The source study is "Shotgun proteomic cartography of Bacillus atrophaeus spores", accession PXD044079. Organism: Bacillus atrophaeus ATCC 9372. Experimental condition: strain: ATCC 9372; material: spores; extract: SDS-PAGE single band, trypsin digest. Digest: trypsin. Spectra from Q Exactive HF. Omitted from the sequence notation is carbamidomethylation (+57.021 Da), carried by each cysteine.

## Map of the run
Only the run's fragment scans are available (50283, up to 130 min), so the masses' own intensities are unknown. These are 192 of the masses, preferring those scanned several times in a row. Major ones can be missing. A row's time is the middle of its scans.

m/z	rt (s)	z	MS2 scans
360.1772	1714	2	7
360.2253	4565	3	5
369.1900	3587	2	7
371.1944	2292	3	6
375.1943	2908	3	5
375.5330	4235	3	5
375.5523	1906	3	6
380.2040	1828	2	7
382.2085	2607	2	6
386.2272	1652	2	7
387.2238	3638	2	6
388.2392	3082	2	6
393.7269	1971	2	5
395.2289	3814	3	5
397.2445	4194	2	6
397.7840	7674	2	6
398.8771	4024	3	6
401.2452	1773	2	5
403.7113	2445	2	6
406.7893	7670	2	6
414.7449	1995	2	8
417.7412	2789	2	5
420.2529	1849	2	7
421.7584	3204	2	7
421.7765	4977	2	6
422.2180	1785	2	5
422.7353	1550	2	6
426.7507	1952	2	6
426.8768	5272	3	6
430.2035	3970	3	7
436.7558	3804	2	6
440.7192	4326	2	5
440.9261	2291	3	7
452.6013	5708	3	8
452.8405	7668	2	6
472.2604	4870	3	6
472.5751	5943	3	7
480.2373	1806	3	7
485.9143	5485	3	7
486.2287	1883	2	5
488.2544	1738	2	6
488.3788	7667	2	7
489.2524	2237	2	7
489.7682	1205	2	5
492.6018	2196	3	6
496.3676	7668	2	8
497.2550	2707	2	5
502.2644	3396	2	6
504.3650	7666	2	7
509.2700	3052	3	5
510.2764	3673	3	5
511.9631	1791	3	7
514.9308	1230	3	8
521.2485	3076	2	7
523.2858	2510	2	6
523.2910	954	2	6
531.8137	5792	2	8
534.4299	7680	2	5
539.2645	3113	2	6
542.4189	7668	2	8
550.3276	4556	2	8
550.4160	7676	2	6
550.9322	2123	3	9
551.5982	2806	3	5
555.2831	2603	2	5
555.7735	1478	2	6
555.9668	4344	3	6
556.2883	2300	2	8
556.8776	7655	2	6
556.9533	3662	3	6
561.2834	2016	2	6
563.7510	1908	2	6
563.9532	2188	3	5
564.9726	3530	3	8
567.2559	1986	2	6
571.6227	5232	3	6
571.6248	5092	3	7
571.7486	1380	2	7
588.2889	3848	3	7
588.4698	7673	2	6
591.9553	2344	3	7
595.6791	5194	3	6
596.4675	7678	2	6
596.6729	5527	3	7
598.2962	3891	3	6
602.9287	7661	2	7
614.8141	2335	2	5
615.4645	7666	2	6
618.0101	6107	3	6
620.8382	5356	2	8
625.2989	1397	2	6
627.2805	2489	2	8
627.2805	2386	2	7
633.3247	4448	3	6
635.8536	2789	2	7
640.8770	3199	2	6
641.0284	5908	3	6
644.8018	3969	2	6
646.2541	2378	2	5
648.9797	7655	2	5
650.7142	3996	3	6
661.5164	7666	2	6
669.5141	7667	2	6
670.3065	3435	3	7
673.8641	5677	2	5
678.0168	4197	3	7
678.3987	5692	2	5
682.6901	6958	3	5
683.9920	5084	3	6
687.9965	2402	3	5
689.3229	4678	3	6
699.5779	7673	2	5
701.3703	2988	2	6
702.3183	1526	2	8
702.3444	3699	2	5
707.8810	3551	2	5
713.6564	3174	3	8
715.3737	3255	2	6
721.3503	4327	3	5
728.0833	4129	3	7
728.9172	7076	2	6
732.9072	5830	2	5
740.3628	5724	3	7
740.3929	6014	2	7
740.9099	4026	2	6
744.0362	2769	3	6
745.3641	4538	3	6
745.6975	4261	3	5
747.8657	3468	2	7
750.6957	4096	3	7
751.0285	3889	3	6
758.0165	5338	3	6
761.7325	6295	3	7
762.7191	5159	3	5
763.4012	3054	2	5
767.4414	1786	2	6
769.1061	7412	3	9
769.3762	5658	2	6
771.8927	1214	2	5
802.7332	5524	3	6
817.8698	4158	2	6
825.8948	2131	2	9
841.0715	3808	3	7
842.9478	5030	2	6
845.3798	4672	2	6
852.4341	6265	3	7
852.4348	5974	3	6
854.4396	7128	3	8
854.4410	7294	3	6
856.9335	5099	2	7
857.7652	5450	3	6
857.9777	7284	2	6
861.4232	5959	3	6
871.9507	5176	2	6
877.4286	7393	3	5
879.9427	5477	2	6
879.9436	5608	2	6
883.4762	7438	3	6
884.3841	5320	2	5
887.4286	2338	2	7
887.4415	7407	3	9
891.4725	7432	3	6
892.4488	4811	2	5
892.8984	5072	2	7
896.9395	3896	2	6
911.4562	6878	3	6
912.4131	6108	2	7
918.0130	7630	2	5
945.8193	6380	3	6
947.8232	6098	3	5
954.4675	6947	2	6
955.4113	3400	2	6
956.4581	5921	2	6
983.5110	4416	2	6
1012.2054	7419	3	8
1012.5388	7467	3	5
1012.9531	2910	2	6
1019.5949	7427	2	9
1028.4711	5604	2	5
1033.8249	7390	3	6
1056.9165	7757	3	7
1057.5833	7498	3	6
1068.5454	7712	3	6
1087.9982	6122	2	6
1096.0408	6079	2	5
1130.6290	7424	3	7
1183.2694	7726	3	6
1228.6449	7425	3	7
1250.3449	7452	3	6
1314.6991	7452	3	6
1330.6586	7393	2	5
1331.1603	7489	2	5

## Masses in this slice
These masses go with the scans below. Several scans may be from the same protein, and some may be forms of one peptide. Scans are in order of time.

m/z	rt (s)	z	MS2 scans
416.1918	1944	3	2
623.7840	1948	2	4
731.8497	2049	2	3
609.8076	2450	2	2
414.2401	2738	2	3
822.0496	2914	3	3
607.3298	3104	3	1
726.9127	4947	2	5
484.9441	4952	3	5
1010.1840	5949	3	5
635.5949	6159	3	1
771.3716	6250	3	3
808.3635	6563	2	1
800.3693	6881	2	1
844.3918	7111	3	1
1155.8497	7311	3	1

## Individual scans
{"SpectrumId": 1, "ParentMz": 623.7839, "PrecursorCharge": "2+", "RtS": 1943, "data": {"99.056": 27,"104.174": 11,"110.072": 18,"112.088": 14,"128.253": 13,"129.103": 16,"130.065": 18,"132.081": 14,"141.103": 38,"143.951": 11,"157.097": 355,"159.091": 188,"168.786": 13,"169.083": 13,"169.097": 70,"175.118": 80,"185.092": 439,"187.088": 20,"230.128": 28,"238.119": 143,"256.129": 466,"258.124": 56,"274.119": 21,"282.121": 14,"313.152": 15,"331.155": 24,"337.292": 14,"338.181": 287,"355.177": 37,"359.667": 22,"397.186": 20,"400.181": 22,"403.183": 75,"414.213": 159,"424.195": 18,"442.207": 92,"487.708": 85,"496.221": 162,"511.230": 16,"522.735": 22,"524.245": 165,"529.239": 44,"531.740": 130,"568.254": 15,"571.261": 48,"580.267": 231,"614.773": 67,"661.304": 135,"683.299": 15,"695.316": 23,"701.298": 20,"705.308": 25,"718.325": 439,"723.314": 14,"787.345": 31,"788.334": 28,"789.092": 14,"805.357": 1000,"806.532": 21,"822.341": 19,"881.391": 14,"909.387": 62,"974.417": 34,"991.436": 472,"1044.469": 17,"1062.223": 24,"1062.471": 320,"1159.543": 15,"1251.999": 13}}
Peptide call: SPAWSGHGEYR, 0.99
Fragment assignments: 110.07 [Imm-H] | 112.09 [Imm-R-NH3] | 141.10 [PA-CO internal] | 157.10 [a2] | 159.09 [Imm-W] | 169.10 [PA internal] | 175.12 [y1] | 185.09 [b2] | 230.13 [AW-CO internal] | 238.12 [b3-H2O] | 256.13 [b3] | 258.12 [AW internal] | 274.12 [WS internal] | 282.12 [SGH internal] | 331.16 [y5(2+)] | 338.18 [y2] | 355.18 [PAW internal] | 359.67 [y6(2+)] | 403.18 [y7(2+)] | 414.21 [a4] | 424.20 [b4-H2O] | 442.21 [b4] | 487.71 [y8-NH3(2+)] | 496.22 [y8(2+)] | 511.23 [b5-H2O] | 522.74 [y9-H2O(2+)] | 524.25 [y4] | 529.24 [b5] | 531.74 [y9(2+)] | 568.25 [b6-H2O] | 571.26 [y10-H2O(2+)] | 580.27 [y10(2+)] | 614.77 [precursor-H2O(2+)] | 661.30 [y5] | 701.30 [y6-NH3] | 705.31 [b7-H2O] | 718.33 [y6] | 723.31 [b7] | 787.35 [y7-H2O] | 788.33 [y7-NH3] | 805.36 [y7] | 881.39 [a9] | 909.39 [b9] | 974.42 [y8-NH3] | 991.44 [y8] | 1044.47 [y9-H2O] | 1062.47 [y9]

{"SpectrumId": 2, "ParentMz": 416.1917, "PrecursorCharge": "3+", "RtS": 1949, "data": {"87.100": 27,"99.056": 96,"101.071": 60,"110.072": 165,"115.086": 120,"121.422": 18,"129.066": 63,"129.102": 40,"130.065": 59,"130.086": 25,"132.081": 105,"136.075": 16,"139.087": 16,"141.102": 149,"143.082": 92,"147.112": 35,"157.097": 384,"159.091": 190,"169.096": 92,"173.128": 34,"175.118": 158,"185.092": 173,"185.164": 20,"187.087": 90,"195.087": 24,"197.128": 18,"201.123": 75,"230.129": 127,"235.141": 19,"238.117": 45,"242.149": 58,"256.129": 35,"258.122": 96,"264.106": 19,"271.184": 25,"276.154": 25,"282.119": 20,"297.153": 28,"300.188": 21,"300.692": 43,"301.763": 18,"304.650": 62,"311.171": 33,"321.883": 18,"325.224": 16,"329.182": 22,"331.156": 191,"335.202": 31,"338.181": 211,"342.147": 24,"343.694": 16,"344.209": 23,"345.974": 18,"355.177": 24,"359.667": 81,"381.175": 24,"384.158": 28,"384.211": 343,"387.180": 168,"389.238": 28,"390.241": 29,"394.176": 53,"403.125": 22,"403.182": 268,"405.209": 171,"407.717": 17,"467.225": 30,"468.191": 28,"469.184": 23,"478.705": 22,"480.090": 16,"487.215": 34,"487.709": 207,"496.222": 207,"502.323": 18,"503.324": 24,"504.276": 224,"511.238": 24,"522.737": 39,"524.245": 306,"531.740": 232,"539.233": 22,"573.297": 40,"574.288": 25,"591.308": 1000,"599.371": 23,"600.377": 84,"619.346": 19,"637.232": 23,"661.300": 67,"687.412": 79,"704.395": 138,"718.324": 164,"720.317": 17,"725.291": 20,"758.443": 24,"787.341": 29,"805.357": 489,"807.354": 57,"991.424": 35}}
The same neutral mass as scan 1, at another charge and at about the same time. Recurring here: scan 1's y5, y5(2+), y6, y6(2+), y7, y7(2+), y8(2+) and y9(2+).
Peptide call: SPAWSGHGEYR, 0.99
Fragment assignments: 110.07 [Imm-H] | 136.08 [Imm-Y] | 141.10 [PA-CO internal] | 157.10 [a2] | 159.09 [Imm-W] | 169.10 [PA internal] | 175.12 [y1] | 185.09 [b2] | 195.09 [GH internal] | 230.13 [AW-CO internal] | 238.12 [b3-H2O] | 256.13 [b3] | 258.12 [AW internal] | 264.11 [SGH-H2O internal] | 282.12 [SGH internal] | 331.16 [y5(2+)] | 338.18 [y2] | 355.18 [PAW internal] | 359.67 [y6(2+)] | 387.18 [y10(3+)] | 394.18 [y7-H2O(2+)] | 403.18 [y7(2+)] | 467.23 [y3] | 487.22 [y8-H2O(2+)] | 487.71 [y8-NH3(2+)] | 496.22 [y8(2+)] | 522.74 [y9-H2O(2+)] | 524.25 [y4] | 531.74 [y9(2+)] | 661.30 [y5] | 718.32 [y6] | 787.34 [y7-H2O] | 805.36 [y7]

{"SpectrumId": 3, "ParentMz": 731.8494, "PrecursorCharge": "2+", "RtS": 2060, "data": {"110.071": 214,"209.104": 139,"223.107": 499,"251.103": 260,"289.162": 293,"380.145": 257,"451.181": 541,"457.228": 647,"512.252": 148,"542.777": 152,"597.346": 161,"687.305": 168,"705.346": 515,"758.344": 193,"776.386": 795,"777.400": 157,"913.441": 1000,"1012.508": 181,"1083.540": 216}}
Peptide call: SYEAVHASVTENR, 0.99
Fragment assignments: 110.07 [Imm-H] | 209.10 [HA internal] | 223.11 [a2] | 251.10 [b2] | 289.16 [y2] | 380.15 [b3] | 451.18 [b4] | 457.23 [y8(2+)] | 687.31 [b6] | 705.35 [y6] | 758.34 [b7] | 776.39 [y7] | 913.44 [y8] | 1012.51 [y9] | 1083.54 [y10]

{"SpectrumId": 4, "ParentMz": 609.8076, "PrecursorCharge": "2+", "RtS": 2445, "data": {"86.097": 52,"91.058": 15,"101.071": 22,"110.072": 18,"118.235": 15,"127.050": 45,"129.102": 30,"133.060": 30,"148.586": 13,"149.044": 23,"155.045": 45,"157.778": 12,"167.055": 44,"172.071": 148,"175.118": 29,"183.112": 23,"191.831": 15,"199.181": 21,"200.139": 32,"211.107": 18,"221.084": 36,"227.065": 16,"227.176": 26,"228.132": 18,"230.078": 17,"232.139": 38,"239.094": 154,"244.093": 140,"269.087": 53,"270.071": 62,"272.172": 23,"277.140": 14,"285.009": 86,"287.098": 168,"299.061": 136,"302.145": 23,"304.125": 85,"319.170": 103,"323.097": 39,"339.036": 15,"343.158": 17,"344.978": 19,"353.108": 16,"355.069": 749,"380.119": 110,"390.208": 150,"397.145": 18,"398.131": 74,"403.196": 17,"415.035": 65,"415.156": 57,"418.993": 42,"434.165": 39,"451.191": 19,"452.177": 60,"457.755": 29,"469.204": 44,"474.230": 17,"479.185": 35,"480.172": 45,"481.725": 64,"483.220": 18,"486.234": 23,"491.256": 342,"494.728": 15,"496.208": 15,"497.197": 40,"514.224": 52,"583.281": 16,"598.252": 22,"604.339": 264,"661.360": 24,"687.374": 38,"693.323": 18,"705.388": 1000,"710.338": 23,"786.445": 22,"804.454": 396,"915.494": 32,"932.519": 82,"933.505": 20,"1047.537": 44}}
Peptide call: GNDQVTLTASGR, 0.99
Fragment assignments: 86.10 [Imm-L/I] | 101.07 [Imm-Q] | 155.05 [b2-NH3] | 172.07 [b2] | 175.12 [y1] | 200.14 [QV-CO internal] | 228.13 [QV internal] | 230.08 [ND internal] | 232.14 [y2] | 244.09 [DQ internal] | 269.09 [b3-H2O] | 270.07 [b3-NH3] | 287.10 [b3] | 302.15 [y3-NH3] | 319.17 [y3] | 343.16 [DQV internal] | 390.21 [y4] | 397.15 [b4-H2O] | 398.13 [b4-NH3] | 415.16 [b4] | 457.76 [y9-H2O(2+)] | 474.23 [y5-NH3] | 491.26 [y5] | 496.21 [b5-H2O] | 497.20 [b5-NH3] | 514.22 [b5] | 604.34 [y6] | 687.37 [y7-H2O] | 705.39 [y7] | 710.34 [b7-H2O] | 786.45 [y8-H2O] | 804.45 [y8] | 915.49 [y9-NH3] | 932.52 [y9] | 1047.54 [y10]

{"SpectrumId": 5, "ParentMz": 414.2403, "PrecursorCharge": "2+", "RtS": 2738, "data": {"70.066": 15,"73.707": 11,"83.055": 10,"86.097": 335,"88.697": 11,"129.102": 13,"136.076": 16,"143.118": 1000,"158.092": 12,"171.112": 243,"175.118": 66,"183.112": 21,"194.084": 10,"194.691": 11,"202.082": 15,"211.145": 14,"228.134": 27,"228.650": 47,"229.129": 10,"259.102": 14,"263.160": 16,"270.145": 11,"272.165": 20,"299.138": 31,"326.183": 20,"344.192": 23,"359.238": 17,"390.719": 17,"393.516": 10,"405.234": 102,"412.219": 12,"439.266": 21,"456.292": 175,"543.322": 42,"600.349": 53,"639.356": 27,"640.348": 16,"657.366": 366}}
Peptide call: GLGGSPLAR, 0.99
Fragment assignments: 70.07 [Imm-P] | 86.10 [Imm-L/I] | 143.12 [a2] | 158.09 [y1-NH3] | 171.11 [b2] | 175.12 [y1] | 202.08 [GGS internal] | 211.15 [PL internal] | 228.13 [b3] | 228.65 [y4(2+)] | 229.13 [y2-NH3] | 263.16 [y5-H2O(2+)] | 272.17 [y5(2+)] | 359.24 [y3] | 405.23 [precursor-H2O(2+)] | 439.27 [y4-NH3] | 456.29 [y4] | 543.32 [y5] | 600.35 [y6] | 639.36 [y7-H2O] | 657.37 [y7]

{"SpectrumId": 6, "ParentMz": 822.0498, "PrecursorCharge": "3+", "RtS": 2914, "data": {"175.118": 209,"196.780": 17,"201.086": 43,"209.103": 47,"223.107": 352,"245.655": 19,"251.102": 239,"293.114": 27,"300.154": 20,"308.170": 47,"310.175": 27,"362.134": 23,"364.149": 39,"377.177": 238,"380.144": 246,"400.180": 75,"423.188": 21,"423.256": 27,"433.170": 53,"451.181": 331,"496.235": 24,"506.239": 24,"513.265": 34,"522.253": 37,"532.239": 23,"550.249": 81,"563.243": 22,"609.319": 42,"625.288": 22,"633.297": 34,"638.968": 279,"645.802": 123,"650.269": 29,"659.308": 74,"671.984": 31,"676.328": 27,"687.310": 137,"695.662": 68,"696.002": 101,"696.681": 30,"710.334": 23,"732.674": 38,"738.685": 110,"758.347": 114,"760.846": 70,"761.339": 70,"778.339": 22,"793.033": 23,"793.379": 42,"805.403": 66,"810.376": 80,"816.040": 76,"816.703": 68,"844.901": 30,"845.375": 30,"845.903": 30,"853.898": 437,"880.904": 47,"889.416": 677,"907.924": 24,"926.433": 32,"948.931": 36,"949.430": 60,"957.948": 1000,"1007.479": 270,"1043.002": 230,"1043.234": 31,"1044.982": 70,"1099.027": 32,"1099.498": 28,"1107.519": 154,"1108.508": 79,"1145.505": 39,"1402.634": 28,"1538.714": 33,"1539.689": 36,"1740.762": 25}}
Relative to scan 3, the neutral mass is about 1001.44 Da heavier. The peaks in common include scan 3's b2, b3, b4, b6 and b7. Moved by the same mass, divided by the ion's charge: that scan's y8(2+) to 957.95 (y17(2+) here).
Peptide call: SYEAVHASVTENRELQSADSDR, 0.99
Fragment assignments: 175.12 [y1] | 201.09 [EA internal] | 209.10 [HA internal] | 223.11 [a2] | 251.10 [b2] | 293.11 [YE internal] | 300.15 [EAV internal] | 308.17 [AVH internal] | 362.13 [b3-H2O] | 364.15 [YEA internal] | 377.18 [y3] | 380.14 [b3] | 423.19 [b8(2+)] | 433.17 [b4-H2O] | 451.18 [b4] | 522.25 [a5] | 532.24 [b5-H2O] | 550.25 [b5] | 563.24 [y5] | 645.80 [y11(2+)] | 650.27 [y6] | 687.31 [b6] | 738.69 [y20(3+)] | 758.35 [b7] | 760.85 [y13(2+)] | 778.34 [y7] | 793.03 [y21(3+)] | 810.38 [y14(2+)] | 816.04 [precursor-H2O(3+)] | 844.90 [y15-H2O(2+)] | 845.38 [b8] | 853.90 [y15(2+)] | 880.90 [y16-NH3(2+)] | 889.42 [y16(2+)] | 907.92 [b16(2+)] | 926.43 [b9-H2O] | 948.93 [y17-H2O(2+)] | 949.43 [y17-NH3(2+)] | 957.95 [y17(2+)] | 1007.48 [y18(2+)] | 1043.00 [y19(2+)] | 1107.52 [y20(2+)] | 1145.51 [b21(2+)]

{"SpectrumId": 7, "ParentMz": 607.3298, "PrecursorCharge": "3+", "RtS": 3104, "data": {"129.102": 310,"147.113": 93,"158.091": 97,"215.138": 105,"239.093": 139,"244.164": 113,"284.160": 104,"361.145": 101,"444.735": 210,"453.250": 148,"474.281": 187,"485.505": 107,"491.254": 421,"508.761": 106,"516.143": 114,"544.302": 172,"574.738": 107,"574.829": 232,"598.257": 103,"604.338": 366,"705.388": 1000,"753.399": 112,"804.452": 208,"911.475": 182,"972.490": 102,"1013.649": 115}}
Compared with scan 4, this peptide measures about 601.37 Da heavier. Shared peaks include that scan's y5, y6, y7 and y8.
Peptide call: RFGLKGNDQVTLTASGR, 0.90
Fragment assignments: 158.09 [y1-NH3] | 215.14 [TL internal] | 444.74 [b8(2+)] | 474.28 [b4] | 491.25 [y5] | 508.76 [b9(2+)] | 604.34 [y6] | 705.39 [y7] | 804.45 [y8]

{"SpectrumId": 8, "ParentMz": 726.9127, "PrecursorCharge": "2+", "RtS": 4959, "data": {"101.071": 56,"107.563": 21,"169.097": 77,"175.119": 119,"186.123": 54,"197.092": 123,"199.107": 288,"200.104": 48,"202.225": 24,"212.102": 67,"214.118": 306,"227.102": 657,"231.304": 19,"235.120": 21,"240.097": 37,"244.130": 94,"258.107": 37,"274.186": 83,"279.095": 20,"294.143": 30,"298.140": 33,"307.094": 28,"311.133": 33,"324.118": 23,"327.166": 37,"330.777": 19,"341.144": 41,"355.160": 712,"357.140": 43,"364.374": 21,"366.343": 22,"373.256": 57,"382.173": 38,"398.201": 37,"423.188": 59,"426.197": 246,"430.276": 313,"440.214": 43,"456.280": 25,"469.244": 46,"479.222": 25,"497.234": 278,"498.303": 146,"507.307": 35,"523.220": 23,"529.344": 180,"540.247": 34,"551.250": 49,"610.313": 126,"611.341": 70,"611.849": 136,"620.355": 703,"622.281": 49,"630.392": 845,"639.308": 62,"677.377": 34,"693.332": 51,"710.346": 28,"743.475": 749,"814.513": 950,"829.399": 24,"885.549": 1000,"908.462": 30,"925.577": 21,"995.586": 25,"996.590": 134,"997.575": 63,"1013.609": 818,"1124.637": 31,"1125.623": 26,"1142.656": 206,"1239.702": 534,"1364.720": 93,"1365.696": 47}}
Peptide call: VNPEQAAITVGVVR, 0.99
Fragment assignments: 101.07 [Imm-Q] | 175.12 [y1] | 186.12 [a2] | 197.09 [b2-NH3] | 199.11 [PE-CO internal] | 200.10 [QA internal] | 212.10 [NP internal] | 214.12 [b2] | 227.10 [PE internal] | 240.10 [EQ-H2O internal] | 258.11 [EQ internal] | 274.19 [y2] | 294.14 [b3-NH3] | 341.14 [NPE internal] | 355.16 [PEQ internal] | 373.26 [y3] | 423.19 [b4-NH3] | 426.20 [PEQA internal] | 430.28 [y4] | 440.21 [b4] | 497.23 [PEQAA internal] | 498.30 [y10-H2O(2+)] | 507.31 [y10(2+)] | 529.34 [y5] | 551.25 [b5-NH3] | 610.31 [PEQAAI internal] | 620.36 [y12(2+)] | 622.28 [b6-NH3] | 630.39 [y6] | 639.31 [b6] | 677.38 [y13(2+)] | 710.35 [b7] | 743.48 [y7] | 814.51 [y8] | 885.55 [y9] | 996.59 [y10-NH3] | 1013.61 [y10] | 1124.64 [y11-H2O] | 1125.62 [y11-NH3] | 1142.66 [y11] | 1239.70 [y12]

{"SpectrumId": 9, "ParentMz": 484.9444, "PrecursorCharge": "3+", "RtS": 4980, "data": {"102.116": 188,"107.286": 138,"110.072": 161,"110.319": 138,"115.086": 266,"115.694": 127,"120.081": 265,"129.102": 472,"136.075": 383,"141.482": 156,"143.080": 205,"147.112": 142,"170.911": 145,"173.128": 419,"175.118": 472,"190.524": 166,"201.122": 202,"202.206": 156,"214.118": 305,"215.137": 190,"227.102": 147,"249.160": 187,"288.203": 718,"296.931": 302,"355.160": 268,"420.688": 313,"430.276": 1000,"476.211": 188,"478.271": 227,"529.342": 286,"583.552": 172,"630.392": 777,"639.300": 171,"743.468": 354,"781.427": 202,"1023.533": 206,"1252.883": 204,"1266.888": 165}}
Same neutral mass as scan 8, at another charge and at about the same time. Recurring here: that scan's b2, b6, y1, y4, y5, y6 and y7.
Peptide call: VNPEQAAITVGVVR, 0.99
Fragment assignments: 175.12 [y1] | 214.12 [b2] | 355.16 [PEQ internal] | 430.28 [y4] | 529.34 [y5] | 630.39 [y6] | 639.30 [b6] | 743.47 [y7] | 1023.53 [b10]

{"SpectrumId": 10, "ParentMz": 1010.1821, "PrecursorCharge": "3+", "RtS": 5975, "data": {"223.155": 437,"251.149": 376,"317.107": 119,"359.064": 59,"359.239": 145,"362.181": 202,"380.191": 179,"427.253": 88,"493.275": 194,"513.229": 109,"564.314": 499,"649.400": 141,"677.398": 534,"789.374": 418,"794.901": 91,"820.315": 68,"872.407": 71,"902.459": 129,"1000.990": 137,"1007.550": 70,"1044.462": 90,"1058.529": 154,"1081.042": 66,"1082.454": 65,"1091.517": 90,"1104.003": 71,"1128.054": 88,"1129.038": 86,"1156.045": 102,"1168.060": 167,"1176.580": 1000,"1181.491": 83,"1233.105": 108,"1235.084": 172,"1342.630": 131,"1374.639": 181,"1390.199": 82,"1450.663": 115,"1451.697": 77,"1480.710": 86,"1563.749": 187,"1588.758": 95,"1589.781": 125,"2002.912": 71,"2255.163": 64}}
Peptide call: HIEIALPPGVTYQEGDHLGVLPSNSQEK, 0.90
Fragment assignments: 223.16 [a2] | 251.15 [b2] | 362.18 [b3-H2O] | 380.19 [b3] | 427.25 [b8-H2O(2+)] | 493.28 [b4] | 564.31 [b5] | 649.40 [a6] | 677.40 [b6] | 789.37 [y7] | 794.90 [b15-NH3(2+)] | 902.46 [y8] | 1058.53 [y10] | 1128.05 [y21(2+)] | 1168.06 [y22-NH3(2+)] | 1176.58 [y22(2+)] | 1233.11 [y23(2+)] | 1480.71 [y14]

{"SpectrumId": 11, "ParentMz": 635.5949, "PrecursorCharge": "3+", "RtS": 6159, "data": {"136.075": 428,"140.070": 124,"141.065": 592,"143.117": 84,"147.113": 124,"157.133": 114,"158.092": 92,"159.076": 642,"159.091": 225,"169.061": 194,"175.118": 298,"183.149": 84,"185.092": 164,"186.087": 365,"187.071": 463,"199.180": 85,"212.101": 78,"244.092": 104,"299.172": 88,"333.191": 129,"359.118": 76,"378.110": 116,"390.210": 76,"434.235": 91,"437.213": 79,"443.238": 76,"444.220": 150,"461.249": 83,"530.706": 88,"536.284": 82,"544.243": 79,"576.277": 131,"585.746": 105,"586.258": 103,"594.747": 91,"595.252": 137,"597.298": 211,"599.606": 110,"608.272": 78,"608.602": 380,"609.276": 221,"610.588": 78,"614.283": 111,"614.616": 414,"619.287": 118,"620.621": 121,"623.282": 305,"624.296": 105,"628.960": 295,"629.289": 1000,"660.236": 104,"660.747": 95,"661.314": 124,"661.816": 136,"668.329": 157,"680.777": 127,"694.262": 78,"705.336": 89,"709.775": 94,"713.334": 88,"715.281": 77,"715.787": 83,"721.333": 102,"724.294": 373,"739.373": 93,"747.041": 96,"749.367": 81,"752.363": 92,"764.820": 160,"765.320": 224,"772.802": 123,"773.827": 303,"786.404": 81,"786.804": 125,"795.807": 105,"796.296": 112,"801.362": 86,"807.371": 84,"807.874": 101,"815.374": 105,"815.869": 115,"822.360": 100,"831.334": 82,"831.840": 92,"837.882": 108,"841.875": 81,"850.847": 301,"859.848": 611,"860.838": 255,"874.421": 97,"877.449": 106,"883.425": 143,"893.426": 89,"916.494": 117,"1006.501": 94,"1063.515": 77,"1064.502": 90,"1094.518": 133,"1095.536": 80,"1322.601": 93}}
Peptide call: GEGDVSGDFEGQLDQWK with a potassium ion in place of a proton (+37.956 Da); the site is not settled, 0.90
Fragment assignments: 147.11 [y1] | 159.08 [a2] | 159.09 [Imm-W] | 169.06 [b2-H2O] | 187.07 [b2] | 244.09 [b3] | 299.17 [GQL internal] | 333.19 [y2] | 359.12 [b4] | 443.24 [y3-H2O] | 444.22 [y3-NH3] | 461.25 [y3] | 576.28 [y4] | 585.75 [y9-H2O(2+)] | 594.75 [y9(2+)] | 680.78 [y11(2+)] | 715.28 [y12-H2O(2+)] | 715.79 [y12-NH3(2+)] | 724.29 [y12(2+)] | 764.82 [y13-H2O(2+)] | 765.32 [y13-NH3(2+)] | 773.83 [y13(2+)] | 831.33 [y14(2+)] | 831.84 [y14(2+) M+1] | 850.85 [y15-H2O(2+)] | 859.85 [y15(2+)]

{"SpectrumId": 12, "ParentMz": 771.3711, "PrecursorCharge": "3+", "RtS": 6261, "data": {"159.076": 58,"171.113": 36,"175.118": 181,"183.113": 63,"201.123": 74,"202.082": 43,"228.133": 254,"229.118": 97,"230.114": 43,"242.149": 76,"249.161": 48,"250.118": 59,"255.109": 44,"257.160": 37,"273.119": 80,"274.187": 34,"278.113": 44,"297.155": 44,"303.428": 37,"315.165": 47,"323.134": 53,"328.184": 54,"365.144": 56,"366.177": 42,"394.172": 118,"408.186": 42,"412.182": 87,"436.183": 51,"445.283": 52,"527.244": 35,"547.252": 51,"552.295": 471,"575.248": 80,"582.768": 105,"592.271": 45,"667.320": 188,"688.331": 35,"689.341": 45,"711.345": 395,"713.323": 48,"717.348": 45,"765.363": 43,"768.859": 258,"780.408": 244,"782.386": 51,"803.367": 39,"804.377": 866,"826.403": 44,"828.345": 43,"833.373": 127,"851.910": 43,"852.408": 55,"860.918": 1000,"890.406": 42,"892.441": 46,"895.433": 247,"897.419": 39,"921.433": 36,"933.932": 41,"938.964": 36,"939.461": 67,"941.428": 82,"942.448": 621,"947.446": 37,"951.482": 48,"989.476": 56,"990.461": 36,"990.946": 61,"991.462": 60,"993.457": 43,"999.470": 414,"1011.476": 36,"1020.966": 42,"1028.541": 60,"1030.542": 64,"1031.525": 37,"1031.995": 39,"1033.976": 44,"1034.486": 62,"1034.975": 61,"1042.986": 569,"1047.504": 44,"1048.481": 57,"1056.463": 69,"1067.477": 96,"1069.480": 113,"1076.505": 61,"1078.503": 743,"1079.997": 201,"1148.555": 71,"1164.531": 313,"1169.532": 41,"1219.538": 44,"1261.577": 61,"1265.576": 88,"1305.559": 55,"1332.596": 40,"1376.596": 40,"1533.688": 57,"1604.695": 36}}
Peptide call: GVASNYLADRTPGDDIDMFVR, 0.99
Fragment assignments: 159.08 [AS internal] | 171.11 [VA internal] | 175.12 [y1] | 201.12 [DI-CO internal] | 202.08 [SN internal] | 228.13 [b3] | 229.12 [DI internal] | 250.12 [NY-CO internal] | 255.11 [ASN-H2O internal] | 257.16 [y2-NH3] | 273.12 [ASN internal] | 274.19 [y2] | 278.11 [NY internal] | 297.16 [b4-H2O] | 315.17 [b4] | 365.14 [SNY internal] | 412.18 [b5-NH3] | 436.18 [ASNY internal] | 552.30 [y4] | 575.25 [b6-NH3] | 582.77 [y10(2+)] | 592.27 [b6] | 667.32 [y5] | 688.33 [b7-NH3] | 711.35 [y12(2+)] | 765.36 [precursor-H2O(3+)] | 768.86 [y13(2+)] | 780.41 [y6] | 804.38 [y14(2+)] | 851.91 [y15-H2O(2+)] | 852.41 [y15-NH3(2+)] | 860.92 [y15(2+)] | 895.43 [y7] | 933.93 [y16-NH3(2+)] | 942.45 [y16(2+)] | 990.46 [y17-H2O(2+)] | 999.47 [y17(2+)] | 1033.98 [y18-H2O(2+)] | 1034.49 [y18-H2O(2+) M+1] | 1042.99 [y18(2+)] | 1067.48 [y9] | 1078.50 [y19(2+)] | 1148.56 [b11] | 1164.53 [y10] | 1265.58 [y11]

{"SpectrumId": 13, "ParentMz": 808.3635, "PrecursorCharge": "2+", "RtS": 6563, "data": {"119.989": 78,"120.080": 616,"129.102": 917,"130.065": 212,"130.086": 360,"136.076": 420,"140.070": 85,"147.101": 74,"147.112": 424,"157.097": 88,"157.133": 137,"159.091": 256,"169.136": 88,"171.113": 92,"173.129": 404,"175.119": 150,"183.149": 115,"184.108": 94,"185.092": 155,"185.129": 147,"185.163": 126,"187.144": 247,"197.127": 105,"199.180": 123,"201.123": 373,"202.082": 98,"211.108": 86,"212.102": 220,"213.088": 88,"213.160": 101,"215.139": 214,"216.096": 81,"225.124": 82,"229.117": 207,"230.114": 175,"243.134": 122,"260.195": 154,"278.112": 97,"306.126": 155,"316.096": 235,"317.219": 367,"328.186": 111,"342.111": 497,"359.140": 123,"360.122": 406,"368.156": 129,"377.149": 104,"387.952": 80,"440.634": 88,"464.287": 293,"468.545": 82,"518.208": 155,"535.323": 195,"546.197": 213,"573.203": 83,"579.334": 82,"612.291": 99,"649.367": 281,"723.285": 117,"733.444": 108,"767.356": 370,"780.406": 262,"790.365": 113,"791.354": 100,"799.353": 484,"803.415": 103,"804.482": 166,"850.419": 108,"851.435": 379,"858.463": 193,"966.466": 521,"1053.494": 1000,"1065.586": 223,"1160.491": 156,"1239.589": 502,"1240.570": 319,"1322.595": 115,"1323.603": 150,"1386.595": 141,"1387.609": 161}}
Peptide call: QTM[Oxidation]WSDAMNAFGLK, 0.99
Fragment assignments: 120.08 [Imm-F] | 129.10 [y1-H2O] | 130.09 [y1-NH3] | 147.11 [y1] | 159.09 [Imm-W] | 171.11 [GL internal] | 212.10 [b2-H2O] | 213.09 [b2-NH3] | 230.11 [b2] | 260.20 [y2] | 317.22 [y3] | 359.14 [b3-H2O] | 360.12 [b3-NH3] | 377.15 [b3] | 464.29 [y4] | 535.32 [y5] | 546.20 [b4-NH3] | 649.37 [y6] | 780.41 [y7] | 799.35 [precursor-H2O(2+)] | 851.44 [y8] | 966.47 [y9] | 1053.49 [y10] | 1239.59 [y11] | 1386.60 [y12] | 1387.61 [y12 M+1]

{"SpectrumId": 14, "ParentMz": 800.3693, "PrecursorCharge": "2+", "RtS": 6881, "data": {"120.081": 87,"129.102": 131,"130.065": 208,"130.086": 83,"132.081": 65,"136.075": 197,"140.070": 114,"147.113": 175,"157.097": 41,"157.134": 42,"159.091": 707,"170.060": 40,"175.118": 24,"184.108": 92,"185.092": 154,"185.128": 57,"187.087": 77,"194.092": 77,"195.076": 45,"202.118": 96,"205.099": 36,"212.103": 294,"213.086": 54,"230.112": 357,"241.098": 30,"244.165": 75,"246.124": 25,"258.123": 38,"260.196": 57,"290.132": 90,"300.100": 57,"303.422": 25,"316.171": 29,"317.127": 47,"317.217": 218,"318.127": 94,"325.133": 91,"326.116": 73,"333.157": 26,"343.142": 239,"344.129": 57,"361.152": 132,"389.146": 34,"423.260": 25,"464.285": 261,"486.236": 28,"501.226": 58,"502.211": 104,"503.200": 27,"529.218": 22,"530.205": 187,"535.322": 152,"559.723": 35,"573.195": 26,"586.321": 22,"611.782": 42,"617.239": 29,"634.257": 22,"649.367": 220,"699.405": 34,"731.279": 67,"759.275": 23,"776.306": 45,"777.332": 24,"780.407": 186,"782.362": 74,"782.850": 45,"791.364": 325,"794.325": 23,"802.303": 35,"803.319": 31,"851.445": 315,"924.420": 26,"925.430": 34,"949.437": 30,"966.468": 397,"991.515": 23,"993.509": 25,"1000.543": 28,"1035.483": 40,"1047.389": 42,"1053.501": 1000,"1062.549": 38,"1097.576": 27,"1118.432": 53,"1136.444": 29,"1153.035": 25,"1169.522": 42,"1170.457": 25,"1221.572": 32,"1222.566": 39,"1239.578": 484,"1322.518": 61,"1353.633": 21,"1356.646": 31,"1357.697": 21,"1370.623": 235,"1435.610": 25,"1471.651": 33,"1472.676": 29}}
Compared with scan 13, the neutral mass is about 15.99 Da lighter. Recurring here: scan 13's y4, y5, y6, y7, y8, y9, y10 and y11. Moved by the same mass: scan 13's b3 to 361.15, y12 to 1370.62.
Peptide call: QTMWSDAMNAFGLK, 0.99
Fragment assignments: 120.08 [Imm-F] | 129.10 [y1-H2O] | 130.09 [y1-NH3] | 147.11 [y1] | 159.09 [Imm-W] | 202.12 [a2] | 212.10 [b2-H2O] | 213.09 [b2-NH3] | 230.11 [b2] | 260.20 [y2] | 290.13 [MW-CO internal] | 317.13 [AMN internal] | 317.22 [y3] | 318.13 [MW internal] | 333.16 [a3] | 343.14 [b3-H2O] | 344.13 [b3-NH3] | 361.15 [b3] | 389.15 [WSD internal] | 464.29 [y4] | 529.22 [b4-H2O] | 530.21 [b4-NH3] | 535.32 [y5] | 611.78 [y11-NH3(2+)] | 617.24 [b5-NH3] | 634.26 [b5] | 649.37 [y6] | 731.28 [b6-H2O] | 780.41 [y7] | 791.36 [precursor-H2O(2+)] | 851.45 [y8] | 949.44 [y9-NH3] | 966.47 [y9] | 1035.48 [y10-H2O] | 1047.39 [b9-H2O] | 1053.50 [y10] | 1118.43 [b10-H2O] | 1136.44 [b10] | 1221.57 [y11-H2O] | 1222.57 [y11-NH3] | 1239.58 [y11] | 1322.52 [b12-H2O] | 1370.62 [y12] | 1435.61 [b13-H2O] | 1471.65 [y13]

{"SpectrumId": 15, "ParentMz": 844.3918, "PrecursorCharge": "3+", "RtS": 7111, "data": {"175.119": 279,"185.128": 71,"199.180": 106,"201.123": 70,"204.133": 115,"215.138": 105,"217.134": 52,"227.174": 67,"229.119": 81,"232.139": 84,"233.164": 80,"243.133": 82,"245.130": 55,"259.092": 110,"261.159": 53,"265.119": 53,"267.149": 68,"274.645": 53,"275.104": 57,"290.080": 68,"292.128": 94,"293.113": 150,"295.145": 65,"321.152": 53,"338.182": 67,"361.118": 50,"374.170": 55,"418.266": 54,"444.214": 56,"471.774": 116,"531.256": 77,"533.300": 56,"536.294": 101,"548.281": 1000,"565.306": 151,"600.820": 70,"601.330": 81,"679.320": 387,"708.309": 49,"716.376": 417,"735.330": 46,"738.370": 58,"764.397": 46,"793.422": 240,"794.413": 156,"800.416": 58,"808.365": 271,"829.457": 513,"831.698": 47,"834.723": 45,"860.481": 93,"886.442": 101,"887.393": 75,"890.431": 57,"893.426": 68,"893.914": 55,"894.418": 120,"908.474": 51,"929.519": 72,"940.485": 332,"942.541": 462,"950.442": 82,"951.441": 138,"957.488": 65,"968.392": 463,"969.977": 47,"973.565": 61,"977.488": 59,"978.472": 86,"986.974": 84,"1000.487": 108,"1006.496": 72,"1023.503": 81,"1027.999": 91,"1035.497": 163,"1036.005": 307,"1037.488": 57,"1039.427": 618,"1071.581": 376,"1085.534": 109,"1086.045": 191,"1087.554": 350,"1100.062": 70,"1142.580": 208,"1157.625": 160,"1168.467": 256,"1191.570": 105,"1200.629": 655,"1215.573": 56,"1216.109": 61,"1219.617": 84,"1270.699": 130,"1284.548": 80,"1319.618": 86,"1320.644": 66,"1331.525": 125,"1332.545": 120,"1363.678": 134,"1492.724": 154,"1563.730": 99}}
Peptide call: RISMLDLLEEYEACEMPFER, 0.99
Fragment assignments: 175.12 [y1] | 199.18 [LL-CO internal] | 201.12 [IS internal] | 215.14 [LE-CO internal] | 217.13 [ML-CO internal] | 227.17 [LL internal] | 229.12 [LD internal] | 243.13 [LE internal] | 245.13 [ML internal] | 259.09 [EE internal] | 265.12 [EY-CO internal] | 274.65 [y4(2+)] | 275.10 [EY-H2O internal] | 290.08 [CE internal] | 293.11 [EY internal] | 361.12 [EAC internal] | 374.17 [PFE internal] | 471.77 [b8(2+)] | 531.26 [y4-NH3] | 536.29 [b9(2+)] | 548.28 [y4] | 600.82 [b10(2+)] | 679.32 [y5] | 716.38 [b6] | 808.37 [y6] | 829.46 [b7] | 942.54 [b8] | 968.39 [y7] | 1039.43 [y8] | 1071.58 [b9] | 1168.47 [y9] | 1200.63 [b10] | 1331.53 [y10] | 1363.68 [b11] | 1492.72 [b12]

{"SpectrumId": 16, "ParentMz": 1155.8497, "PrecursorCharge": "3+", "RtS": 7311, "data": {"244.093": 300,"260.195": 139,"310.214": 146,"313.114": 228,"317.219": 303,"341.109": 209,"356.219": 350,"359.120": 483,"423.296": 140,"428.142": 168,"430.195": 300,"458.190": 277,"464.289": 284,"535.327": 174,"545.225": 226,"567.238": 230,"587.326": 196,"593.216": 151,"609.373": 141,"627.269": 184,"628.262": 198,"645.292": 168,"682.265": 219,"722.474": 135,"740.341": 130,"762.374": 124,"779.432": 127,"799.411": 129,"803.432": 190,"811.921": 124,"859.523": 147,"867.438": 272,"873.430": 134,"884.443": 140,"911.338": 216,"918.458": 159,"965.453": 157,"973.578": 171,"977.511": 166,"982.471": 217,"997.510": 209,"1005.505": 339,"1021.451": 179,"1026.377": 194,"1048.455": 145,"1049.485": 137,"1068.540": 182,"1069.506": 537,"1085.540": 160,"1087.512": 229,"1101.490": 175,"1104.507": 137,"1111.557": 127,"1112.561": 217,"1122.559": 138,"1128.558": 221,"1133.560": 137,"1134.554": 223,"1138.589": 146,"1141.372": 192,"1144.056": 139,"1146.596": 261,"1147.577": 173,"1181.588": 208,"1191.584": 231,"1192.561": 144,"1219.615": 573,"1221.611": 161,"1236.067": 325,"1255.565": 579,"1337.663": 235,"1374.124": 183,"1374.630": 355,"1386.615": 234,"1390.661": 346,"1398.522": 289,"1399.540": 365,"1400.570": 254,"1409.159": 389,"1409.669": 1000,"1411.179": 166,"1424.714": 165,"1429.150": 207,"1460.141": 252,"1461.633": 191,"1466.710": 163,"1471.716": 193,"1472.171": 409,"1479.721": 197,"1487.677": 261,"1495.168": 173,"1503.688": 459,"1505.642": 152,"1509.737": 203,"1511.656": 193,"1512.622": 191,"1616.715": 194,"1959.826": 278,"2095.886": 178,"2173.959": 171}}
Peptide call: GEGDVSGDFEGQLDQWKQTMWSDAM[Oxidation]NAFGLK selected as M+2, 0.99
Fragment assignments: 244.09 [b3] | 260.20 [y2] | 317.22 [y3] | 341.11 [b4-H2O] | 359.12 [b4] | 430.20 [a5] | 458.19 [b5] | 464.29 [y4] | 535.33 [y5] | 545.23 [b6] | 867.44 [y8] | 965.45 [y16(2+)] | 982.47 [y9] | 1005.51 [y10-CH4SO] | 1069.51 [y10] | 1134.55 [y19-H2O(2+)] | 1191.58 [y11-CH4SO] | 1236.07 [y21(2+)] | 1255.57 [y11] | 1374.12 [y23(2+)] | 1374.63 [y23(2+) M+1] | 1386.62 [y12] | 1460.14 [y25(2+)] | 1487.68 [y13] | 1495.17 [y26-NH3(2+)] | 1503.69 [y26(2+)] | 1959.83 [b18-NH3]

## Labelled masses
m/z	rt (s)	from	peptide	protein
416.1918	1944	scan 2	SPAWSGHGEYR	Bifunctional cytochrome P450/NADPH--P450 reductase (A0ABN3Z921)
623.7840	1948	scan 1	SPAWSGHGEYR	Bifunctional cytochrome P450/NADPH--P450 reductase (A0ABN3Z921)
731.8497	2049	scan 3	SYEAVHASVTENR	Bifunctional cytochrome P450/NADPH--P450 reductase (A0ABN3Z921)
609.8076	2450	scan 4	GNDQVTLTASGR	Bifunctional cytochrome P450/NADPH--P450 reductase (A0ABN3Z921)
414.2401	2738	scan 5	GLGGSPLAR	Bifunctional cytochrome P450/NADPH--P450 reductase (A0ABN3Z921)
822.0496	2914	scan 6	SYEAVHASVTENRELQSADSDR	Bifunctional cytochrome P450/NADPH--P450 reductase (A0ABN3Z921)
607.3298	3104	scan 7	RFGLKGNDQVTLTASGR	Bifunctional cytochrome P450/NADPH--P450 reductase (A0ABN3Z921)
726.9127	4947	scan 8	VNPEQAAITVGVVR	Bifunctional cytochrome P450/NADPH--P450 reductase (A0ABN3Z921)
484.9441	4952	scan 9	VNPEQAAITVGVVR	Bifunctional cytochrome P450/NADPH--P450 reductase (A0ABN3Z921)
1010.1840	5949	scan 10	HIEIALPPGVTYQEGDHLGVLPSNSQEK	Bifunctional cytochrome P450/NADPH--P450 reductase (A0ABN3Z921)
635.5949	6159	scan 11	GEGDVSGDFEGQLDQWK + a potassium ion in place of a proton (+37.956 Da) (site open)	Bifunctional cytochrome P450/NADPH--P450 reductase (A0ABN3Z921)
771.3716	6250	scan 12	GVASNYLADRTPGDDIDMFVR	Bifunctional cytochrome P450/NADPH--P450 reductase (A0ABN3Z921)
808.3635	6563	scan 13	QTM[Oxidation]WSDAMNAFGLK	Bifunctional cytochrome P450/NADPH--P450 reductase (A0ABN3Z921)
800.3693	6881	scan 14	QTMWSDAMNAFGLK	Bifunctional cytochrome P450/NADPH--P450 reductase (A0ABN3Z921)
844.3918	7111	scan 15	RISMLDLLEEYEACEMPFER	Bifunctional cytochrome P450/NADPH--P450 reductase (A0ABN3Z921)
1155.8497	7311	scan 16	GEGDVSGDFEGQLDQWKQTMWSDAM[Oxidation]NAFGLK selected as M+2	Bifunctional cytochrome P450/NADPH--P450 reductase (A0ABN3Z921)

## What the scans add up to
- Scans 1, 2, 3, 4, 5, 6, 7, 8, 9, 10, 11, 12, 13, 14, 15 and 16: 13 peptides of Bifunctional cytochrome P450/NADPH--P450 reductase (BATR1942_01195, A0ABN3Z921). These scans cover residues 612-642, 661-691, 695-722, 729-745, 810-829 and 850-895 of its 1061 residues.